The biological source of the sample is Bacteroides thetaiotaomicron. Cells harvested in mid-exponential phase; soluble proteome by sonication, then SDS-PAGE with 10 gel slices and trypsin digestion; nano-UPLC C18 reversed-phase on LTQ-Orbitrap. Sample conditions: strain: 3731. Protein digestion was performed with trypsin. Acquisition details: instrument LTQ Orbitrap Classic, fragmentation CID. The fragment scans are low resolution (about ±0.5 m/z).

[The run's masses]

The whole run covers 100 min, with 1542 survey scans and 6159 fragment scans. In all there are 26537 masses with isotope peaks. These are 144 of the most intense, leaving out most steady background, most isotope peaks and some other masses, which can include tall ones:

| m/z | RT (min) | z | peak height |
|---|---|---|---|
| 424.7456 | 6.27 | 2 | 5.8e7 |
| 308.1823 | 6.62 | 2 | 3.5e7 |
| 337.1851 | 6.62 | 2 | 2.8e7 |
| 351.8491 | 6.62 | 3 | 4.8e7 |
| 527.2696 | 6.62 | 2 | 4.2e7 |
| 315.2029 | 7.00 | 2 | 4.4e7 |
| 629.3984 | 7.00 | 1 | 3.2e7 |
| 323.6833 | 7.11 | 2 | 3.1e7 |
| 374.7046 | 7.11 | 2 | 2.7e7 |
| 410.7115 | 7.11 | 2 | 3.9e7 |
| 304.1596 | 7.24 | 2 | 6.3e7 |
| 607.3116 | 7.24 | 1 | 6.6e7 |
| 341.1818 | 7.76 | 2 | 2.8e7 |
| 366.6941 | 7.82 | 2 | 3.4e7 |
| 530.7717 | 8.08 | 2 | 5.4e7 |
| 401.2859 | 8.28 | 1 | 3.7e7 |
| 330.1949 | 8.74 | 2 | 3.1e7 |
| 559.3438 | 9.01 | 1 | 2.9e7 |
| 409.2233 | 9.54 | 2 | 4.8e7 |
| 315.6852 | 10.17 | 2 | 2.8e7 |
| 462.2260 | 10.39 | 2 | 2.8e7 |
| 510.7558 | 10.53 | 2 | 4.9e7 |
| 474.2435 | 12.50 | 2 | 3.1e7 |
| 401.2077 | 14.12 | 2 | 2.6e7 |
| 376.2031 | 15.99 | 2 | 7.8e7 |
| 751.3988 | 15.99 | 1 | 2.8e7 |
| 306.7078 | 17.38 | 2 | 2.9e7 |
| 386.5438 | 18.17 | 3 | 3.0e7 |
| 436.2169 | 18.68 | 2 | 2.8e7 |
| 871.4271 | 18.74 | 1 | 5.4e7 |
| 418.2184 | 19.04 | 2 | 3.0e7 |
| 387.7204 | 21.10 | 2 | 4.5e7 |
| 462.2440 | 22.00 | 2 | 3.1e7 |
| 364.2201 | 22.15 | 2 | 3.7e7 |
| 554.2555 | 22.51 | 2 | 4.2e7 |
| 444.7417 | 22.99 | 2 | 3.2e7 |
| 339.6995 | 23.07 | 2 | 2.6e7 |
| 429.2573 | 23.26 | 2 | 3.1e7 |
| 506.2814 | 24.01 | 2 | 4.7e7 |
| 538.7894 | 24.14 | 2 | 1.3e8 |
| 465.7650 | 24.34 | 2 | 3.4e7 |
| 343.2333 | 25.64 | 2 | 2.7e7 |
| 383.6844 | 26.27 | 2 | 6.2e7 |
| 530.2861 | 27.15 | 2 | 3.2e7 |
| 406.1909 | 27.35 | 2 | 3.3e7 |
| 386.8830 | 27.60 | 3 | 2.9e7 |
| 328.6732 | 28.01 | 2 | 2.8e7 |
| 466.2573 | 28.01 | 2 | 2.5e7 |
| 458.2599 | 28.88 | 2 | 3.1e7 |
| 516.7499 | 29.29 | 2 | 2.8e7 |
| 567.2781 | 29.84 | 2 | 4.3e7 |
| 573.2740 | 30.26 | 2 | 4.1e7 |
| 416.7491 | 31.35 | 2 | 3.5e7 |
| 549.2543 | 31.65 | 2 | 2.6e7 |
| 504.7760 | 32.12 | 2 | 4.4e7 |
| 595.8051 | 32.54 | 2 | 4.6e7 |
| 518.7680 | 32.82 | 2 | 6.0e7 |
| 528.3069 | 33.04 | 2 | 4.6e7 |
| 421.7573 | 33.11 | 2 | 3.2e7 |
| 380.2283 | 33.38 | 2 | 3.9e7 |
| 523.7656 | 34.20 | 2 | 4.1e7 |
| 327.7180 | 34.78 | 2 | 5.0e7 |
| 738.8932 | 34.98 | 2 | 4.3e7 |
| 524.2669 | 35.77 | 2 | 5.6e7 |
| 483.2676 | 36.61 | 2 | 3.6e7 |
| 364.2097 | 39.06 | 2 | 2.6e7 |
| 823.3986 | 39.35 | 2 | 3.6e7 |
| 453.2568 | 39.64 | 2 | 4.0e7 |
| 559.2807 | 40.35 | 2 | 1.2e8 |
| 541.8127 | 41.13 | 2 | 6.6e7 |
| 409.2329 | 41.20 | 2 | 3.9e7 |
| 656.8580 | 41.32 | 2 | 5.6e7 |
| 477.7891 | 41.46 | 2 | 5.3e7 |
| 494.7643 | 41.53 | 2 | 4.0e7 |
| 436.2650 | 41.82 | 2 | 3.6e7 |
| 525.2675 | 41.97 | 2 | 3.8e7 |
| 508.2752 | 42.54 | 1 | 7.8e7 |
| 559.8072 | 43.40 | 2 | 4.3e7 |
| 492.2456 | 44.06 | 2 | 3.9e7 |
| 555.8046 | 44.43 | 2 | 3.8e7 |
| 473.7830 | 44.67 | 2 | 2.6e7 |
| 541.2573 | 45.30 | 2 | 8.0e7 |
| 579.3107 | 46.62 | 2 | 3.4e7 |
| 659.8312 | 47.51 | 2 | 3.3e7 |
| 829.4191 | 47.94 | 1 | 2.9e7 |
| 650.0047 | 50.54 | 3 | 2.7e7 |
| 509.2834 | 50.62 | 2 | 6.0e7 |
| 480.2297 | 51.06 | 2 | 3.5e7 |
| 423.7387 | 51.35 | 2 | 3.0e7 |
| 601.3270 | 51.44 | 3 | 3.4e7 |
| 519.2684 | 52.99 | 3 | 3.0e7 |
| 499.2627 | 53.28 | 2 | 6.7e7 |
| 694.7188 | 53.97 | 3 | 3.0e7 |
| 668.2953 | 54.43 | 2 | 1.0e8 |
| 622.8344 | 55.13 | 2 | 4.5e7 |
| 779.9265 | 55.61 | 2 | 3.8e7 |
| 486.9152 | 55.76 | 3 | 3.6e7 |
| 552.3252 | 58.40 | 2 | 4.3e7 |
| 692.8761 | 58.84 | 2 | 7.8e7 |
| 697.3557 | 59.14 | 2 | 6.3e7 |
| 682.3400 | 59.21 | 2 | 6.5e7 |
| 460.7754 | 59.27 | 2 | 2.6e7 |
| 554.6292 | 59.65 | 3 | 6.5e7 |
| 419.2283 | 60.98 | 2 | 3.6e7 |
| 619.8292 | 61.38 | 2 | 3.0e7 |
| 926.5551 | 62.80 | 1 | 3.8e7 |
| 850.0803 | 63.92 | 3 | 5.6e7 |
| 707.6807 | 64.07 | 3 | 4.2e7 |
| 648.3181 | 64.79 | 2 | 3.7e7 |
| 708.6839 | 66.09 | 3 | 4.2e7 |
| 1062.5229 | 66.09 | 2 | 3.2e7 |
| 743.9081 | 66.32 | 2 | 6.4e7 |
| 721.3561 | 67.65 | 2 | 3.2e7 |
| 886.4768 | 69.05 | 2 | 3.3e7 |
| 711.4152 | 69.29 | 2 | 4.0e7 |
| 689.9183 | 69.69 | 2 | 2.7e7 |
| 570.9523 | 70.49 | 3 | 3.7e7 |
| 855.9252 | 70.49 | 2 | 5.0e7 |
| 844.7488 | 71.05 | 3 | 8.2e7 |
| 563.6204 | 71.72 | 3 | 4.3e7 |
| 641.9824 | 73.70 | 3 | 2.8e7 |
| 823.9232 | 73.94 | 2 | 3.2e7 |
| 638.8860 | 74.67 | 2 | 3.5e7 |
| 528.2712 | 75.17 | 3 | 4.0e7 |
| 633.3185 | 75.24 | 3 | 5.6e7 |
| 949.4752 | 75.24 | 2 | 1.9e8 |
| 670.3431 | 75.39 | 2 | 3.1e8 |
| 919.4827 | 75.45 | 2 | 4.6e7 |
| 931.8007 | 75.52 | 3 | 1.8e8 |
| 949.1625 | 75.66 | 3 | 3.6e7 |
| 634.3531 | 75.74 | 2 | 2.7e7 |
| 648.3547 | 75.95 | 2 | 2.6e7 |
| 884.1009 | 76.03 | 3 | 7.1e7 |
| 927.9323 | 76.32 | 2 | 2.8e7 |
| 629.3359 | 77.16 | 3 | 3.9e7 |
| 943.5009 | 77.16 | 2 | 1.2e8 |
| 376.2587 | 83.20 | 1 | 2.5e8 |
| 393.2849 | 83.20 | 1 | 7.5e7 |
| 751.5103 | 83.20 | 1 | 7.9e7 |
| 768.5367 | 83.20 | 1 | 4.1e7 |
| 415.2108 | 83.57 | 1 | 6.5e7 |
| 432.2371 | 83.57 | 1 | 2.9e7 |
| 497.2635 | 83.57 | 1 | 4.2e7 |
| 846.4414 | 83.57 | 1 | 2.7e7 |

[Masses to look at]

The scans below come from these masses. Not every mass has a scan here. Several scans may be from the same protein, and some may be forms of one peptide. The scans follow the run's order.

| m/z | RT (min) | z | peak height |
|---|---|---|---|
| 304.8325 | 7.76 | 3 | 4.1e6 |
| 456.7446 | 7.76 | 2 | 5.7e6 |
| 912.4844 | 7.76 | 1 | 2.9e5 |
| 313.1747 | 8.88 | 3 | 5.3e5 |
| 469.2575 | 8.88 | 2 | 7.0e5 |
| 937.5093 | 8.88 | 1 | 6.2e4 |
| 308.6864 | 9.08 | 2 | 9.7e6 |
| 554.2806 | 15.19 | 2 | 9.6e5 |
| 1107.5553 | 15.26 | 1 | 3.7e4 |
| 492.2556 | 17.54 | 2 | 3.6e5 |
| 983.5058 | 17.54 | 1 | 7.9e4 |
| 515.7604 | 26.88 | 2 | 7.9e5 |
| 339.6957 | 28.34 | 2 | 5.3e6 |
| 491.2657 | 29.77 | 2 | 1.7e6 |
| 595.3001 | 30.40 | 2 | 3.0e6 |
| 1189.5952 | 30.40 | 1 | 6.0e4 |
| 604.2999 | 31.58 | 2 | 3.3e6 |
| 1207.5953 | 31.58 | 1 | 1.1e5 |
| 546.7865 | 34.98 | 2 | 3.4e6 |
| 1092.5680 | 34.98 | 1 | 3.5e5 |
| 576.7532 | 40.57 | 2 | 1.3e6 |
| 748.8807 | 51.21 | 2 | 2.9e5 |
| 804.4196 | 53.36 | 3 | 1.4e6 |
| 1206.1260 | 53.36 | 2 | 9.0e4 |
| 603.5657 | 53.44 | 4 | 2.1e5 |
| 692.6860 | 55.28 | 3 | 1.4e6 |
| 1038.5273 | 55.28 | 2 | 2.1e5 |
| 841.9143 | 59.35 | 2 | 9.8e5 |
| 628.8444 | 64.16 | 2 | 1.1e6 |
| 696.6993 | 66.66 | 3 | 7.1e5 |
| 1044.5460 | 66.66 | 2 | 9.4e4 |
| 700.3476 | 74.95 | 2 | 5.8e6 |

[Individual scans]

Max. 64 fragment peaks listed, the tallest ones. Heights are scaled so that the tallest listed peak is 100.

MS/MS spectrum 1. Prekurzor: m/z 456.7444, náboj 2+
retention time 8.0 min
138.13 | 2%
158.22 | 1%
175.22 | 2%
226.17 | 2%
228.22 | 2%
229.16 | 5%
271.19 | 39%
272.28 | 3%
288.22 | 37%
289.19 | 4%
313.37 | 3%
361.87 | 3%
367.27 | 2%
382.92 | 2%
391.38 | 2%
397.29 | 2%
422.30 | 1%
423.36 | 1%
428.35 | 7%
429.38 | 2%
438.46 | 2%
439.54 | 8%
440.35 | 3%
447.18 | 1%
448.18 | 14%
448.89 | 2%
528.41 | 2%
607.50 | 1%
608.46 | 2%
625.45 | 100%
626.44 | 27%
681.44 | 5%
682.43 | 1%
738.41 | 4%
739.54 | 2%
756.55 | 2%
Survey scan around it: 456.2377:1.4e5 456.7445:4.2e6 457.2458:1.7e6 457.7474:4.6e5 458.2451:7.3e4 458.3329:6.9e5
Matched peaks: y1 at 175.22, b2-NH3 at 271.19, b2 at 288.22, y6²⁺ at 313.37, y7²⁺ at 391.38, a4 at 428.35, y6-NH3 at 608.46, y6 at 625.45, y6 iso1 at 626.44, b6 at 681.44, b6 iso1 at 682.43, b7 at 738.41, b7 iso1 at 739.54
Peptide call: MRPAPQGR
ID confidence: almost certain

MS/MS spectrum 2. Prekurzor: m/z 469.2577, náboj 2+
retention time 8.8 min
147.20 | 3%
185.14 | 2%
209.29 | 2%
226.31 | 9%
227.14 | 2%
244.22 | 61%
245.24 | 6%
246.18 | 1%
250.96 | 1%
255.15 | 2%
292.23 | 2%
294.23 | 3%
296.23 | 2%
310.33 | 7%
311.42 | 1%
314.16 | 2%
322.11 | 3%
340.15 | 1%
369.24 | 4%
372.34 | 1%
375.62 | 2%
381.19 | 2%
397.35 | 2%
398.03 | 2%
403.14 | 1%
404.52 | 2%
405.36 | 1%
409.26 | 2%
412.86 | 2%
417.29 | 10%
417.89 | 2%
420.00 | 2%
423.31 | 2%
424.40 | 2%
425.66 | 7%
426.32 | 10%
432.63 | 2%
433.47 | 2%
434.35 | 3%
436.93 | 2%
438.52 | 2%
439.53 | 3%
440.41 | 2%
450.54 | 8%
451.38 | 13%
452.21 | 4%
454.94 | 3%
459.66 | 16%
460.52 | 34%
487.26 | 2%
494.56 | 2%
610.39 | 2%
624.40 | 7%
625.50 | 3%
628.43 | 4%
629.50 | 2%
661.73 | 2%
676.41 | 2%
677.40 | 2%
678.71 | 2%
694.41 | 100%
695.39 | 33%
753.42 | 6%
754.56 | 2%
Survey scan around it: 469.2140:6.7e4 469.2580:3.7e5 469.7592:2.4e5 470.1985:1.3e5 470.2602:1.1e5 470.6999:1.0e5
Matched peaks: y1 at 147.20, y2-H2O or b4²⁺ at 226.31, y2 at 244.22, y6²⁺ at 369.24, a4 at 423.31, b4 at 451.38, b4 iso1 at 452.21, prec-H2O²⁺ at 460.52, y4 at 487.26, y5 at 624.40, y5 iso1 at 625.50, b6 at 694.41, b6 iso1 at 695.39
Peptide call: VTIHQDPK
ID confidence: highly likely

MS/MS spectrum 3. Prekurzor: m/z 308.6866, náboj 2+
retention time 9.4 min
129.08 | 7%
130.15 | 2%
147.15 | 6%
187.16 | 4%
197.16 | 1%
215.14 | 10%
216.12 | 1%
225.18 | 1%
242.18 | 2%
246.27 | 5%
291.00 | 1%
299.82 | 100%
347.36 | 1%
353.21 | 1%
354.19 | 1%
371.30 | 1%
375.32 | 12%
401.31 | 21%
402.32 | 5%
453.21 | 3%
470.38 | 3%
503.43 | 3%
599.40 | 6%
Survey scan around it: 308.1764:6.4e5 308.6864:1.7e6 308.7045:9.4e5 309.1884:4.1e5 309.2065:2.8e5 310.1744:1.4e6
Matched peaks: -
Peptide call: unassigned

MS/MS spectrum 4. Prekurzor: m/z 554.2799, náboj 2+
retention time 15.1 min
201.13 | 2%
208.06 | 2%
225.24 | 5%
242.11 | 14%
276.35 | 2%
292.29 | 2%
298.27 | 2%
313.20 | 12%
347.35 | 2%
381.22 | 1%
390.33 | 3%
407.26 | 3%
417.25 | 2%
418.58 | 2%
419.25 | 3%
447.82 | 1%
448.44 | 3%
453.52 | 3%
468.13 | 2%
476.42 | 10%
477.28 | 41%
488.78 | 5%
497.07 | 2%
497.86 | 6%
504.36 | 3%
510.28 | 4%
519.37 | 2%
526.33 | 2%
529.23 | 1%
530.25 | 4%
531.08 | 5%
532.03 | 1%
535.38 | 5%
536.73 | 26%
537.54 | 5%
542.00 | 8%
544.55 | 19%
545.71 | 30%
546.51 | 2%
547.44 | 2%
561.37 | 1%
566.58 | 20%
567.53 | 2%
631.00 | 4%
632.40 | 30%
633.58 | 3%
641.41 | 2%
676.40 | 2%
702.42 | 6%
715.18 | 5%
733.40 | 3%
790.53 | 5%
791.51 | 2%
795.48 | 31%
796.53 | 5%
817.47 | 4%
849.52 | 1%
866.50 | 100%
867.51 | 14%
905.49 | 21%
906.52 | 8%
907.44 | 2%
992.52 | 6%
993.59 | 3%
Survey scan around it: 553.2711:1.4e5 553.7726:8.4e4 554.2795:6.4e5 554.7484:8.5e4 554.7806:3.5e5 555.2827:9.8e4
Matched peaks: b2-NH3 at 225.24, b2 at 242.11, b3 at 313.20, y3 at 390.33, b4 at 476.42, y9²⁺ at 497.86, y4 at 504.36, a5 at 519.37, b5-NH3 at 530.25, prec-H2O²⁺ at 545.71, b5 at 547.44, y6 at 632.40, y6 iso1 at 633.58, y7 at 795.48, y7 iso1 at 796.53, y8 at 866.50, y8 iso1 at 867.51, a9 at 905.49
Peptide call: IQAYAGNNTR
ID confidence: almost certain

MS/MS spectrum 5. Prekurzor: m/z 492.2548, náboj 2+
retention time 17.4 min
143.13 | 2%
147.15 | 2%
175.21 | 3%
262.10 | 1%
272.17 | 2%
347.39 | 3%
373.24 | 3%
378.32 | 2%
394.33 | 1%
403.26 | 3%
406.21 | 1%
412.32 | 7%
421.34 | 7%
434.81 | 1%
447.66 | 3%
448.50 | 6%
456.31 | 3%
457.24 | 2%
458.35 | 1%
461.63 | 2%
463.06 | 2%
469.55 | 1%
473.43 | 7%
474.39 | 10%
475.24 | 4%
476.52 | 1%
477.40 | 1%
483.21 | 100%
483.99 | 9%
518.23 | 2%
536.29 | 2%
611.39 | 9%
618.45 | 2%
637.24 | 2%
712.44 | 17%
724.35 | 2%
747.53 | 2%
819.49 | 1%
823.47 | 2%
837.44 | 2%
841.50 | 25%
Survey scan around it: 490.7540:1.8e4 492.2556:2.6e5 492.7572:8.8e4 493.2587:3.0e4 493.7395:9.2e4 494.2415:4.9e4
Matched peaks: y1 at 147.15, b3 at 272.17, y3 at 347.39, b4 at 373.24, y7-H2O²⁺ at 412.32, y7²⁺ at 421.34, prec-H2O²⁺ at 483.21, b5 at 536.29, y5 at 611.39, y6 at 712.44, y7-H2O at 823.47, b8 at 837.44, y7 at 841.50
Peptide call: AAETYTTVK
ID confidence: almost certain

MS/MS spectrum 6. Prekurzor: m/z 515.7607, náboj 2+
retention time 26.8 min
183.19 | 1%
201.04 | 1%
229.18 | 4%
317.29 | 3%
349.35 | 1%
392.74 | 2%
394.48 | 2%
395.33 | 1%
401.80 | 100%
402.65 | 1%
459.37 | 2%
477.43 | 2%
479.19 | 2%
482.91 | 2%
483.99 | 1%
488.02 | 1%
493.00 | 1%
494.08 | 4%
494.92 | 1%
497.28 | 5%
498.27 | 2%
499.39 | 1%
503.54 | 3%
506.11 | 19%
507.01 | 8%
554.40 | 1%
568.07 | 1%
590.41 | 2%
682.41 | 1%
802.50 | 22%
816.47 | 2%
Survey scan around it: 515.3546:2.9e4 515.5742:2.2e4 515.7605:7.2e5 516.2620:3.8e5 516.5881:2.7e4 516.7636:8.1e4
Matched peaks: b2 at 229.18, y7²⁺ at 401.80, b5 at 554.40, y7 at 802.50
Peptide call: LDPDLQSSR
ID confidence: almost certain

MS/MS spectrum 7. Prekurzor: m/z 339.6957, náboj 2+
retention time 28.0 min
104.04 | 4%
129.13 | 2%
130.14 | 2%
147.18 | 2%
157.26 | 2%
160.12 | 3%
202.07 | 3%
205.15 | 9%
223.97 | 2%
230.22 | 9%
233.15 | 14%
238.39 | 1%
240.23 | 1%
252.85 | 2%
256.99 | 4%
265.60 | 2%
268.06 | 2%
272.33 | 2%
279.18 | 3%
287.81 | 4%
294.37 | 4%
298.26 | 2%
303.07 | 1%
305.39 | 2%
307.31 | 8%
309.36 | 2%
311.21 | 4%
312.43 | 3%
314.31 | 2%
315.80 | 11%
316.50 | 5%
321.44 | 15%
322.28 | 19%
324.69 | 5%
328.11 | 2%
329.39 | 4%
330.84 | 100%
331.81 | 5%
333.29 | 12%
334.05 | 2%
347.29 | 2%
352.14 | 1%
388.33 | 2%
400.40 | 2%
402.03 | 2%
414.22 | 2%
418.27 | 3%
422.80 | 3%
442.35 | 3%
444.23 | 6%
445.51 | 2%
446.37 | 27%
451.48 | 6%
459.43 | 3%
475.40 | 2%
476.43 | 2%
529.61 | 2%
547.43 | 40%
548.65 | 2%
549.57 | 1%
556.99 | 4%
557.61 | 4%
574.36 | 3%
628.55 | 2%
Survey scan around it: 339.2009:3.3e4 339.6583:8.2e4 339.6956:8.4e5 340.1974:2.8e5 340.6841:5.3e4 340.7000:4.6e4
Matched peaks: -
Peptide call: unassigned

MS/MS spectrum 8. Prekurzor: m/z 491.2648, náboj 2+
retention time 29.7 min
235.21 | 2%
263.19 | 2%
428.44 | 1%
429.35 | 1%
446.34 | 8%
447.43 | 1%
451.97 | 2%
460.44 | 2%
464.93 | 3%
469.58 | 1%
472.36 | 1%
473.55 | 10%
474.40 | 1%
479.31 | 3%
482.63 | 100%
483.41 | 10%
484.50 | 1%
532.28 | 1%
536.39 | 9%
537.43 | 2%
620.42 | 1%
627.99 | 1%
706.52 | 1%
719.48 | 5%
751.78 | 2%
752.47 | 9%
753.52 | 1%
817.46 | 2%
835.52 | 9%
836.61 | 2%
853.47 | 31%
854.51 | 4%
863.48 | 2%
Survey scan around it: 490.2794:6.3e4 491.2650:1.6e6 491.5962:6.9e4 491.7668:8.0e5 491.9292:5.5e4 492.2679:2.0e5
Matched peaks: b4 at 446.34, b4 iso1 at 447.43, prec-H2O²⁺ at 482.63, y4 at 536.39, y4 iso1 at 537.43, y6 at 752.47, y6 iso1 at 753.52, b7 at 835.52, b7 iso1 at 836.61, y7 at 853.47, y7 iso1 at 854.51
Peptide call: KTTDFLEK
ID confidence: almost certain

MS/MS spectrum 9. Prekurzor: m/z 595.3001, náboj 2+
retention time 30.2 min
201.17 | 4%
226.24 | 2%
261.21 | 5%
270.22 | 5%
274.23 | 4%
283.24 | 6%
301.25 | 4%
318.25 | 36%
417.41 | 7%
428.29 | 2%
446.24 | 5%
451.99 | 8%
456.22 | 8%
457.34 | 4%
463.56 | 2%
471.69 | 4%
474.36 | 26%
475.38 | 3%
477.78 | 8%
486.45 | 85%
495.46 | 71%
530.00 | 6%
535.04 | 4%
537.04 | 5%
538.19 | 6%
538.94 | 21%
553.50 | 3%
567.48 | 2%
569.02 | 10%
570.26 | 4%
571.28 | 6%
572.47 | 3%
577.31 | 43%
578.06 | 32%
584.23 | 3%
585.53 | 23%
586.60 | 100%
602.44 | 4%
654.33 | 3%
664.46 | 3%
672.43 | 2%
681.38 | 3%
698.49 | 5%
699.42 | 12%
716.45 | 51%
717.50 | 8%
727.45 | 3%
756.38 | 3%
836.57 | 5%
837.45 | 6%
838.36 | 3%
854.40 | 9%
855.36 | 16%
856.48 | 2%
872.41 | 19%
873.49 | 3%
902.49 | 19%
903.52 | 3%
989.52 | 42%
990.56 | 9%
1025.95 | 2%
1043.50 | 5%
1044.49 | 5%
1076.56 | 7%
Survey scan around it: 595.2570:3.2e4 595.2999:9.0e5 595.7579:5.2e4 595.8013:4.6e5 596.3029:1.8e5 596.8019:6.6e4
Matched peaks: b2 at 201.17, y2 at 261.21, b3-H2O at 270.22, y3-NH3 at 301.25, y3 at 318.25, y4 at 417.41, a4 at 446.24, b4-H2O at 456.22, y5 or b4 at 474.36, y9-H2O²⁺ at 486.45, y9²⁺ at 495.46, y10²⁺ at 538.94, b5-NH3 at 571.28, prec-H2O²⁺ at 586.60, y6 at 602.44, b6-NH3 or y7-NH3 at 699.42, y7 at 716.45, y7 iso1 at 717.50, b7-NH3 at 756.38, b8-H2O at 854.40, b8-NH3 at 855.36, b8-NH3 iso1 at 856.48, b8 at 872.41, b8 iso1 at 873.49, y8 at 902.49, y8 iso1 at 903.52, y9 at 989.52, y9 iso1 at 990.56, b10 at 1043.50, y10 at 1076.56
Peptide call: LSSWNQGVGNK
ID confidence: almost certain

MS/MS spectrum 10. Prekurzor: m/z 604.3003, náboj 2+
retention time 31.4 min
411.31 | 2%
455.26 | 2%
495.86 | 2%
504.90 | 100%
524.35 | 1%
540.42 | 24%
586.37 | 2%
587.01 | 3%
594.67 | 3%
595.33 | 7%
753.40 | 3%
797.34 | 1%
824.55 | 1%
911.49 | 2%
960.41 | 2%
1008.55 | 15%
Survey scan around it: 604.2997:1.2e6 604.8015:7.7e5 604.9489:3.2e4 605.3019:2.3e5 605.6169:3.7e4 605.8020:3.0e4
Matched peaks: y3 at 411.31, b6 at 455.26, y9²⁺ at 504.90, y4 at 524.35, y10²⁺ at 540.42, prec-H2O²⁺ at 595.33, y6 at 753.40, y9 at 1008.55
Peptide call: GAAPSANDLYTK
ID confidence: almost certain

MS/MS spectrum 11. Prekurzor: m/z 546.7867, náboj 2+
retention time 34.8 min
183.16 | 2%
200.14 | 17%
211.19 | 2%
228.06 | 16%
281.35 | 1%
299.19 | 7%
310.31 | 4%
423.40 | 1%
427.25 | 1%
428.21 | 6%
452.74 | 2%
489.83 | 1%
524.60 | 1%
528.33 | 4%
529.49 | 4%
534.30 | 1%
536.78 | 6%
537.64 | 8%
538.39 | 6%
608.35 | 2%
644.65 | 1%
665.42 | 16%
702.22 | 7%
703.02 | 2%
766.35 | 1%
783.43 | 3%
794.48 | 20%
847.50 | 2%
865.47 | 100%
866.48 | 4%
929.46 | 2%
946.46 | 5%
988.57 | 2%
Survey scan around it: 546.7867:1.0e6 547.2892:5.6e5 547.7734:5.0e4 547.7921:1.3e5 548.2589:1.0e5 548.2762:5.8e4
Matched peaks: a2 at 200.14, b2 at 228.06, b3 at 299.19, y2 at 310.31, b4 at 428.21, a6 at 528.33, prec-H2O²⁺ at 537.64, y6 at 665.42, b8 at 783.43, y7 at 794.48, y8-H2O at 847.50, y8 at 865.47, y8 iso1 at 866.48, b9-NH3 at 929.46, b9 at 946.46
Peptide call: NIAEGANLYK
ID confidence: almost certain

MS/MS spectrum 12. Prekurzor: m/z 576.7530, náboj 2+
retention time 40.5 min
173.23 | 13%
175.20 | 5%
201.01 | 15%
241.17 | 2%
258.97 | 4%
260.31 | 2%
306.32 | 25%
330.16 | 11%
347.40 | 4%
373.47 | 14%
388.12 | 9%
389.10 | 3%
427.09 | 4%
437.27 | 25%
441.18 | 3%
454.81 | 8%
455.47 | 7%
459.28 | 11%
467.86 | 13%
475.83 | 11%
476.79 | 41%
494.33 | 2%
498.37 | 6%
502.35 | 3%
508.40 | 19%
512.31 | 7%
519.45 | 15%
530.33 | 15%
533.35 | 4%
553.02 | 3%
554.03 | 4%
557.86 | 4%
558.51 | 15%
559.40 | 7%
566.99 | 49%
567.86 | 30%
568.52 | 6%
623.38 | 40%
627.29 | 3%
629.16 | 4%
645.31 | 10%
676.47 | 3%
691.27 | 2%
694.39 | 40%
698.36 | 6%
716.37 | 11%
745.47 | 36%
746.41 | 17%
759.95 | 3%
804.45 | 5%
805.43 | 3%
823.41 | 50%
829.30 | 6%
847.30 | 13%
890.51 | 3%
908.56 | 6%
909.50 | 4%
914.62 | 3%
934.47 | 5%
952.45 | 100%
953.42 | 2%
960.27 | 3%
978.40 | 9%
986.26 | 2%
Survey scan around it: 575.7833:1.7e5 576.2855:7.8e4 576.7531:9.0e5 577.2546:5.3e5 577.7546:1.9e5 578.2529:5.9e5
Matched peaks: a2 at 173.23, y1 at 175.20, y2 at 306.32, b3 at 330.16, y3 at 437.27, b4-H2O at 441.18, b4 at 459.28, y8-H2O²⁺ at 467.86, y8²⁺ at 476.79, a5 at 502.35, y4 at 508.40, b5-H2O at 512.31, b5 at 530.33, y9²⁺ at 533.35, y5 at 623.38, b6-H2O at 627.29, b6 at 645.31, y6 at 694.39, b7-H2O at 698.36, b7 at 716.37, y7 at 823.41, b8 at 847.30, y8-H2O at 934.47, y8 at 952.45, y8 iso1 at 953.42, b9 at 978.40
Peptide call: SIEEADAMMR
ID confidence: almost certain

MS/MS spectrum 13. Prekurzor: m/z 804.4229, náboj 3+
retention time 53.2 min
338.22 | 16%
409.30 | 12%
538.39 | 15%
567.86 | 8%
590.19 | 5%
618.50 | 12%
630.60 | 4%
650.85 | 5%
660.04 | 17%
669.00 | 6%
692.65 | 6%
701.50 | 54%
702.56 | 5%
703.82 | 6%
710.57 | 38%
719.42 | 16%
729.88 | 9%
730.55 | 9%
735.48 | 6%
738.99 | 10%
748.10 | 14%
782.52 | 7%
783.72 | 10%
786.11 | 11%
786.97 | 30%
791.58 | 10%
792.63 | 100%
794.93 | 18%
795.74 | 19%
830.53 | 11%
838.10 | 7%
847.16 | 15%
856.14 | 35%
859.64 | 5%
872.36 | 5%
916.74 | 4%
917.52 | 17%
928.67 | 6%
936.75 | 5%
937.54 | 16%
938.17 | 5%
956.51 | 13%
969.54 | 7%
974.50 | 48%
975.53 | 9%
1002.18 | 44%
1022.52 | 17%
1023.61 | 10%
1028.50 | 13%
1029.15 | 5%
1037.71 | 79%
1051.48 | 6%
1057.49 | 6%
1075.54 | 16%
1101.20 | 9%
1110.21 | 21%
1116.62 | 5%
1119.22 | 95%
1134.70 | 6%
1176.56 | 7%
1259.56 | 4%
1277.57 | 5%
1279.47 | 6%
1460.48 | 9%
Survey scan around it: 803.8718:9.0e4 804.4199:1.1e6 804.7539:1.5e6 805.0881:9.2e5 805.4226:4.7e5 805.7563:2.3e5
Matched peaks: y2 at 338.22, y3 at 409.30, y4 at 538.39, b12²⁺ at 567.86, b13²⁺ at 618.50, b14-H2O²⁺ at 660.04, b14²⁺ at 669.00, y5 at 701.50, y5 iso1 at 702.56, b15-H2O²⁺ at 710.57, b15²⁺ at 719.42, b16²⁺ at 748.10, b17-H2O²⁺ at 782.52, b17²⁺ at 791.58, y6 at 830.53, b18-H2O²⁺ at 847.16, b18²⁺ at 856.14, y7 at 917.52, b19-H2O²⁺ at 928.67, b10 at 936.75, b19²⁺ at 937.54, y8-H2O at 956.51, y8 at 974.50, y8 iso1 at 975.53, b20²⁺ at 1002.18, b21²⁺ at 1037.71, y9-H2O at 1057.49, y9 at 1075.54, b22-H2O²⁺ at 1110.21, b22²⁺ at 1119.22, b12 at 1134.70, y10 at 1176.56, y11 at 1277.57
Peptide call: TPAVAGKPLTVVTTTGSEYEAYR
ID confidence: highly likely

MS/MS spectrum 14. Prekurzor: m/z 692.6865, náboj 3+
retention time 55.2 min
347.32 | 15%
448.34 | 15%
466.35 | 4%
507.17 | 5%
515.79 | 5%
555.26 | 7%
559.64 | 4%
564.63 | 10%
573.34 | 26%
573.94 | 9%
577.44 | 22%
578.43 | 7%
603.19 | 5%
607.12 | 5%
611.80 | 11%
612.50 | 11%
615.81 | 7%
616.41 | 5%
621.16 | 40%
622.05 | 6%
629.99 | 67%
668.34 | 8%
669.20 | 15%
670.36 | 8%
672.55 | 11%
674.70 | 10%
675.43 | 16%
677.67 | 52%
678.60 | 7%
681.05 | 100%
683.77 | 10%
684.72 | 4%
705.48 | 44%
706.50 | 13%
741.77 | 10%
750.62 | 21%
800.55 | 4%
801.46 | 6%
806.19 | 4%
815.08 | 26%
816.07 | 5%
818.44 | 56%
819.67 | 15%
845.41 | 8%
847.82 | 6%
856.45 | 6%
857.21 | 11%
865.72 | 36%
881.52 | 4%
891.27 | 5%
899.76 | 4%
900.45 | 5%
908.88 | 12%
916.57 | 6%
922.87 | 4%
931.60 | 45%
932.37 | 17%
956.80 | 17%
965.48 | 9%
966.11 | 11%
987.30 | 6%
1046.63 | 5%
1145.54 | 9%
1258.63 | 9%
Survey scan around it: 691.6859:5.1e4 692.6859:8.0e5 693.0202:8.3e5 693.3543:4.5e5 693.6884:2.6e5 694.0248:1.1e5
Matched peaks: y3 at 347.32, y4 at 448.34, y8²⁺ at 466.35, b9²⁺ at 515.79, b10²⁺ at 573.34, y5 at 577.44, y5 iso1 at 578.43, y11²⁺ at 616.41, b11²⁺ at 629.99, b12-H2O²⁺ at 677.67, y12²⁺ at 681.05, y6 at 705.48, y6 iso1 at 706.50, b13²⁺ at 750.62, y7-H2O at 800.55, y7-NH3 at 801.46, b14²⁺ at 815.08, y7 at 818.44, b7 at 845.41, b15-H2O²⁺ at 856.45, b15²⁺ at 865.72, b16²⁺ at 908.88, b8 at 916.57, y8 at 931.60, b17²⁺ at 965.48, y9 at 1046.63, b10 at 1145.54, b11 at 1258.63
Peptide call: LTTDREEANDLLQETSLK
ID confidence: almost certain

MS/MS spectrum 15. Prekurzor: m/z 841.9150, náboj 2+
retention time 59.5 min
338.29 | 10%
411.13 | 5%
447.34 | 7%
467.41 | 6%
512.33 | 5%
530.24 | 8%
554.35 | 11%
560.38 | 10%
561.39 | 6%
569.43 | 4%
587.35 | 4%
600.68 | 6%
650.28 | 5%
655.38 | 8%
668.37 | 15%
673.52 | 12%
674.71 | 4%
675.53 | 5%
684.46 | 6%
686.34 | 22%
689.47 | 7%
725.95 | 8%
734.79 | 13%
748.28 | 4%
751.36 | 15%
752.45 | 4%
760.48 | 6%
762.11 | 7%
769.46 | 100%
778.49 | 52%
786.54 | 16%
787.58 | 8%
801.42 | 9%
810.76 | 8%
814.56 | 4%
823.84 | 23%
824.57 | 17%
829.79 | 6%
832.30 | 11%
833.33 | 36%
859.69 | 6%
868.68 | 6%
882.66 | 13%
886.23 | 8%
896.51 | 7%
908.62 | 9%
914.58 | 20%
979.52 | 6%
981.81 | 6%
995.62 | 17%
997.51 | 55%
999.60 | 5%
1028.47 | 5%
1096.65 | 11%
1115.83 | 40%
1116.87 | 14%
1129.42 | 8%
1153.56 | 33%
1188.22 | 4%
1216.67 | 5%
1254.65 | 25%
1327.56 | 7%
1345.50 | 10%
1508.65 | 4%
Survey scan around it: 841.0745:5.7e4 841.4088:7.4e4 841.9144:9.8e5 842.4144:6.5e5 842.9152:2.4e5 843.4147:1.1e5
Matched peaks: y2 at 338.29, y3 at 467.41, b5-H2O at 512.33, b5 at 530.24, y4 at 554.35, b6-H2O at 569.43, b6 at 587.35, y5 at 655.38, b7-H2O at 668.37, y12-H2O²⁺ at 675.53, y12²⁺ at 684.46, b7 at 686.34, y13-H2O²⁺ at 725.95, y6-H2O at 751.36, y6 at 769.46, b8 at 801.42, prec-H2O²⁺ at 833.33, y7 at 882.66, b9-H2O at 896.51, b9 at 914.58, y8-H2O at 979.52, y8 at 997.51, b10 at 1028.47, y9 at 1096.65, y10 at 1153.56, b12 at 1216.67, y11 at 1254.65, b14 at 1508.65
Peptide call: DVTLTGVDINTSEYR
ID confidence: almost certain

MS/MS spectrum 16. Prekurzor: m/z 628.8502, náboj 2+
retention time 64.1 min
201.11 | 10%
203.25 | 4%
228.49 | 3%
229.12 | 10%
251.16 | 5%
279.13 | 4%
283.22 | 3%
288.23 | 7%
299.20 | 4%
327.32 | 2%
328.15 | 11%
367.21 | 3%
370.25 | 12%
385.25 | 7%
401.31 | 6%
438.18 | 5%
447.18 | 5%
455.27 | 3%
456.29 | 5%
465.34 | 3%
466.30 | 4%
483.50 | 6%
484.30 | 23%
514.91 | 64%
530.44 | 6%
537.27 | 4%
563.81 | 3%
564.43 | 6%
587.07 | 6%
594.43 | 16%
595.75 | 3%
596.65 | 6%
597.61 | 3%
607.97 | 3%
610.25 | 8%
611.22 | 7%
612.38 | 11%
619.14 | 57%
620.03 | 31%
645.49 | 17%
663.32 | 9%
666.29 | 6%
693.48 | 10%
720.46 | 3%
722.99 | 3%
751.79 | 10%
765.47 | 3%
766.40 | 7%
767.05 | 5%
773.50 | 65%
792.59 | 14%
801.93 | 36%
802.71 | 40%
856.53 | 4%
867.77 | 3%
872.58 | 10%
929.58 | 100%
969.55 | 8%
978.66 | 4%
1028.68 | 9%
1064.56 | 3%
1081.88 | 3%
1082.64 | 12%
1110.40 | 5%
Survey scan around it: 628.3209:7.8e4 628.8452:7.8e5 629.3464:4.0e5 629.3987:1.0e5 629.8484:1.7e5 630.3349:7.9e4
Matched peaks: a2 at 201.11, b2 at 229.12, y2 at 288.23, b3 at 328.15, b4-H2O at 367.21, b4 at 385.25, y3 at 401.31, y8²⁺ at 465.34, b5-H2O at 466.30, b5 at 484.30, y9²⁺ at 514.91, y4 at 530.44, b6-H2O at 594.43, b6 at 612.38, y5 at 645.49, y6 at 773.50, b8 at 856.53, y7 at 872.58, y8 at 929.58, b9 at 969.55, y9 at 1028.68, b10-H2O at 1064.56, b10 at 1082.64
Peptide call: DLVGVQDELLR
ID confidence: highly likely

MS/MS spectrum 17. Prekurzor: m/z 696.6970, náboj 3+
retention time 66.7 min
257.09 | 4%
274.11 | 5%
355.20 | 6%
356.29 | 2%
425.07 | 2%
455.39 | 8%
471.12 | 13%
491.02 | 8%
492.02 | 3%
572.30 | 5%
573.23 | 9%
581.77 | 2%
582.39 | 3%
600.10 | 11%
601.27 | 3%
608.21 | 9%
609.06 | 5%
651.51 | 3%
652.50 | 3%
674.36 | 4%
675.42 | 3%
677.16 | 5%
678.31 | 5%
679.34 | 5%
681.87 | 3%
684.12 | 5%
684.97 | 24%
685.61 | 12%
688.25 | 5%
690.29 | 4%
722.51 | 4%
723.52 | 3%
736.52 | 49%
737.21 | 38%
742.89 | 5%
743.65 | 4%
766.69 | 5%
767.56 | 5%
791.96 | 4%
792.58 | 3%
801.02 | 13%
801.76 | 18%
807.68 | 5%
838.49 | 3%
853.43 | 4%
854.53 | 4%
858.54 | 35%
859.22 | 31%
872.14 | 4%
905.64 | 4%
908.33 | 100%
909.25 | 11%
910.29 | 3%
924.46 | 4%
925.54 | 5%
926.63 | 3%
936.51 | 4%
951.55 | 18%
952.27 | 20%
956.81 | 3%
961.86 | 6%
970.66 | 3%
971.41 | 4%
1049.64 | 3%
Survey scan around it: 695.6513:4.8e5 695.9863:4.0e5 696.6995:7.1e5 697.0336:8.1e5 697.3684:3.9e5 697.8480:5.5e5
Matched peaks: b2 at 274.11, b3-H2O at 355.20, y14²⁺ at 736.52, y15²⁺ at 801.02, y16²⁺ at 858.54, y17²⁺ at 908.33, y18²⁺ at 951.55, y10 at 1049.64
Peptide call: WSVDEPIVISTADAESLKK
ID confidence: almost certain

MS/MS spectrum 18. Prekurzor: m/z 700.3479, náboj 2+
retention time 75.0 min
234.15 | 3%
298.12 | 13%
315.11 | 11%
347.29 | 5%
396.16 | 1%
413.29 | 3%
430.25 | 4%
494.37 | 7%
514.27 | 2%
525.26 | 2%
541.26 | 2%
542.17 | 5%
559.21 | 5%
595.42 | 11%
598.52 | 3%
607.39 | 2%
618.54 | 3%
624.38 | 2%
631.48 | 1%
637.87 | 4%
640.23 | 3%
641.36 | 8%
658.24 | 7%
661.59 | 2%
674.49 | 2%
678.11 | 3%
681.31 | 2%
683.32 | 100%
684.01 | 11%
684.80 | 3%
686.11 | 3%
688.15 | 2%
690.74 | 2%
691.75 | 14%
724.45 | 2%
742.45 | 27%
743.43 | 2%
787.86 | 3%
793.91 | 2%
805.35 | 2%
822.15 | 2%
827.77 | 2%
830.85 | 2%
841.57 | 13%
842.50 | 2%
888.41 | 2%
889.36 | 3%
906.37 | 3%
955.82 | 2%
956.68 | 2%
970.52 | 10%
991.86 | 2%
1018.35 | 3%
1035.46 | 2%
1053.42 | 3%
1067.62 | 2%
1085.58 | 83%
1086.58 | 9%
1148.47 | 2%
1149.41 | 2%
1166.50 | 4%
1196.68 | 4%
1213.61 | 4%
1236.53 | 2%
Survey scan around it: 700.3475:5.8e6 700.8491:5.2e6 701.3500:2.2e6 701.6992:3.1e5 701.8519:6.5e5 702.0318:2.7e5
Matched peaks: y2 at 234.15, b2-NH3 at 298.12, b2 at 315.11, y3 at 347.29, b3-NH3 at 413.29, b3 at 430.25, y4 at 494.37, b4-H2O at 541.26, b4-NH3 at 542.17, b4 at 559.21, y5 at 595.42, y10²⁺ at 607.39, b5-H2O at 640.23, b5-NH3 at 641.36, b5 at 658.24, y6-H2O at 724.45, y6 at 742.45, y6 iso1 at 743.43, b6 at 805.35, y7 at 841.57, y7 iso1 at 842.50, b7-H2O at 888.41, b7-NH3 at 889.36, b7 at 906.37, y8 at 970.52, b8-H2O at 1035.46, b8 at 1053.42, y9 at 1085.58, y9 iso1 at 1086.58, b9 at 1166.50, y10-NH3 at 1196.68, y10 at 1213.61
Peptide call: WQDEVFTFLSK
ID confidence: almost certain

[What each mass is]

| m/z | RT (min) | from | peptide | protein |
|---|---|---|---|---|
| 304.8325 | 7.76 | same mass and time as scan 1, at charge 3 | MRPAPQGR | rplV |
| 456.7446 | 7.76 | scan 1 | MRPAPQGR | rplV |
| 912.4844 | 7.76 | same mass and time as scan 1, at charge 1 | MRPAPQGR | rplV |
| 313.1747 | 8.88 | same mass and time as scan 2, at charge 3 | VTIHQDPK | Cell division protein (A0A0N7I9H5) |
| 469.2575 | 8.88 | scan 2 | VTIHQDPK | Cell division protein (A0A0N7I9H5) |
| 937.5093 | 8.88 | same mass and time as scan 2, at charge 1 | VTIHQDPK | Cell division protein (A0A0N7I9H5) |
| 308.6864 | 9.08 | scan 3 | not assigned | - |
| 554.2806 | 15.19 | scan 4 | IQAYAGNNTR | Cell division protein (A0A0N7I9H5) |
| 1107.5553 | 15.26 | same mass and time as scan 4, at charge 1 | IQAYAGNNTR | Cell division protein (A0A0N7I9H5) |
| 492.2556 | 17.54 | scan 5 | AAETYTTVK | nqrA |
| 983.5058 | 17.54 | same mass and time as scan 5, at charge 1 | AAETYTTVK | nqrA |
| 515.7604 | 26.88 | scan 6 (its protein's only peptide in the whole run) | LDPDLQSSR | Peptidase S41 (A0A6I0SB21) (rests on one peptide) |
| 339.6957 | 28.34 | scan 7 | not assigned | - |
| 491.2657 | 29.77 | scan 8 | KTTDFLEK | secG |
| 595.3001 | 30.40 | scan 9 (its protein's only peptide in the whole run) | LSSWNQGVGNK | DUF3332 domain-containing protein (A0A174INY7) (rests on one peptide) |
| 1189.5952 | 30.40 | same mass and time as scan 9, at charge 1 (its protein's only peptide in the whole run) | LSSWNQGVGNK | DUF3332 domain-containing protein (A0A174INY7) (rests on one peptide) |
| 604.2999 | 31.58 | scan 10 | GAAPSANDLYTK | OmpA family protein (A0A0P0FMW7) |
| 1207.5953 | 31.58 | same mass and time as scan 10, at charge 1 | GAAPSANDLYTK | OmpA family protein (A0A0P0FMW7) |
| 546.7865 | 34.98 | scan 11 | NIAEGANLYK | NAD(P)H-dependent oxidoreductase (A0AAW4ZD67) |
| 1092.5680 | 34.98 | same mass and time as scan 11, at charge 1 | NIAEGANLYK | NAD(P)H-dependent oxidoreductase (A0AAW4ZD67) |
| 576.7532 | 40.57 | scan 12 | SIEEADAMMR | Cell division protein (A0A0N7I9H5) |
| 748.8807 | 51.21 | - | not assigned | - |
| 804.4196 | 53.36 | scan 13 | TPAVAGKPLTVVTTTGSEYEAYR | NAD(P)H-dependent oxidoreductase (A0AAW4ZD67) |
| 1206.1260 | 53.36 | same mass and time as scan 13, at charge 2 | TPAVAGKPLTVVTTTGSEYEAYR | NAD(P)H-dependent oxidoreductase (A0AAW4ZD67) |
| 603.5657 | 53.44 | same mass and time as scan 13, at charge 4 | TPAVAGKPLTVVTTTGSEYEAYR | NAD(P)H-dependent oxidoreductase (A0AAW4ZD67) |
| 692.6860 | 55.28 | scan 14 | LTTDREEANDLLQETSLK | RNA polymerase sigma factor (A0AAP3SGH2) |
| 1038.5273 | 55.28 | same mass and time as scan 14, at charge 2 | LTTDREEANDLLQETSLK | RNA polymerase sigma factor (A0AAP3SGH2) |
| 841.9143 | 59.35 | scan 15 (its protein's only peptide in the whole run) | DVTLTGVDINTSEYR | Uncharacterized protein (A0A1H7VZA7) (rests on one peptide) |
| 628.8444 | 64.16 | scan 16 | DLVGVQDELLR | RNA polymerase sigma factor (A0AAP3SGH2) |
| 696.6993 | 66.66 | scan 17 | WSVDEPIVISTADAESLKK | ATP synthase subunit E (A0A0P0ETL4) |
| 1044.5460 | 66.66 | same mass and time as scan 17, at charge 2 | WSVDEPIVISTADAESLKK | ATP synthase subunit E (A0A0P0ETL4) |
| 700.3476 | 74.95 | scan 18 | WQDEVFTFLSK | NAD(P)H-dependent oxidoreductase (A0AAW4ZD67) |

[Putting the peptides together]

- Scans 2, 4 and 12: 3 peptides of Cell division protein (BatF92_04180, A0A0N7I9H5). These scans cover residues 37-44, 69-78 and 118-127 of its 149 residues.
- Scans 11, 13 and 18: 3 peptides of NAD(P)H-dependent oxidoreductase (K0H07_12385, A0AAW4ZD67). These scans cover residues 82-115 and 159-168 of its 184 residues.
- Scans 14 and 16: 2 peptides of RNA polymerase sigma factor (PO127_14870, A0AAP3SGH2). These scans cover residues 9-19 and 24-41 of its 167 residues.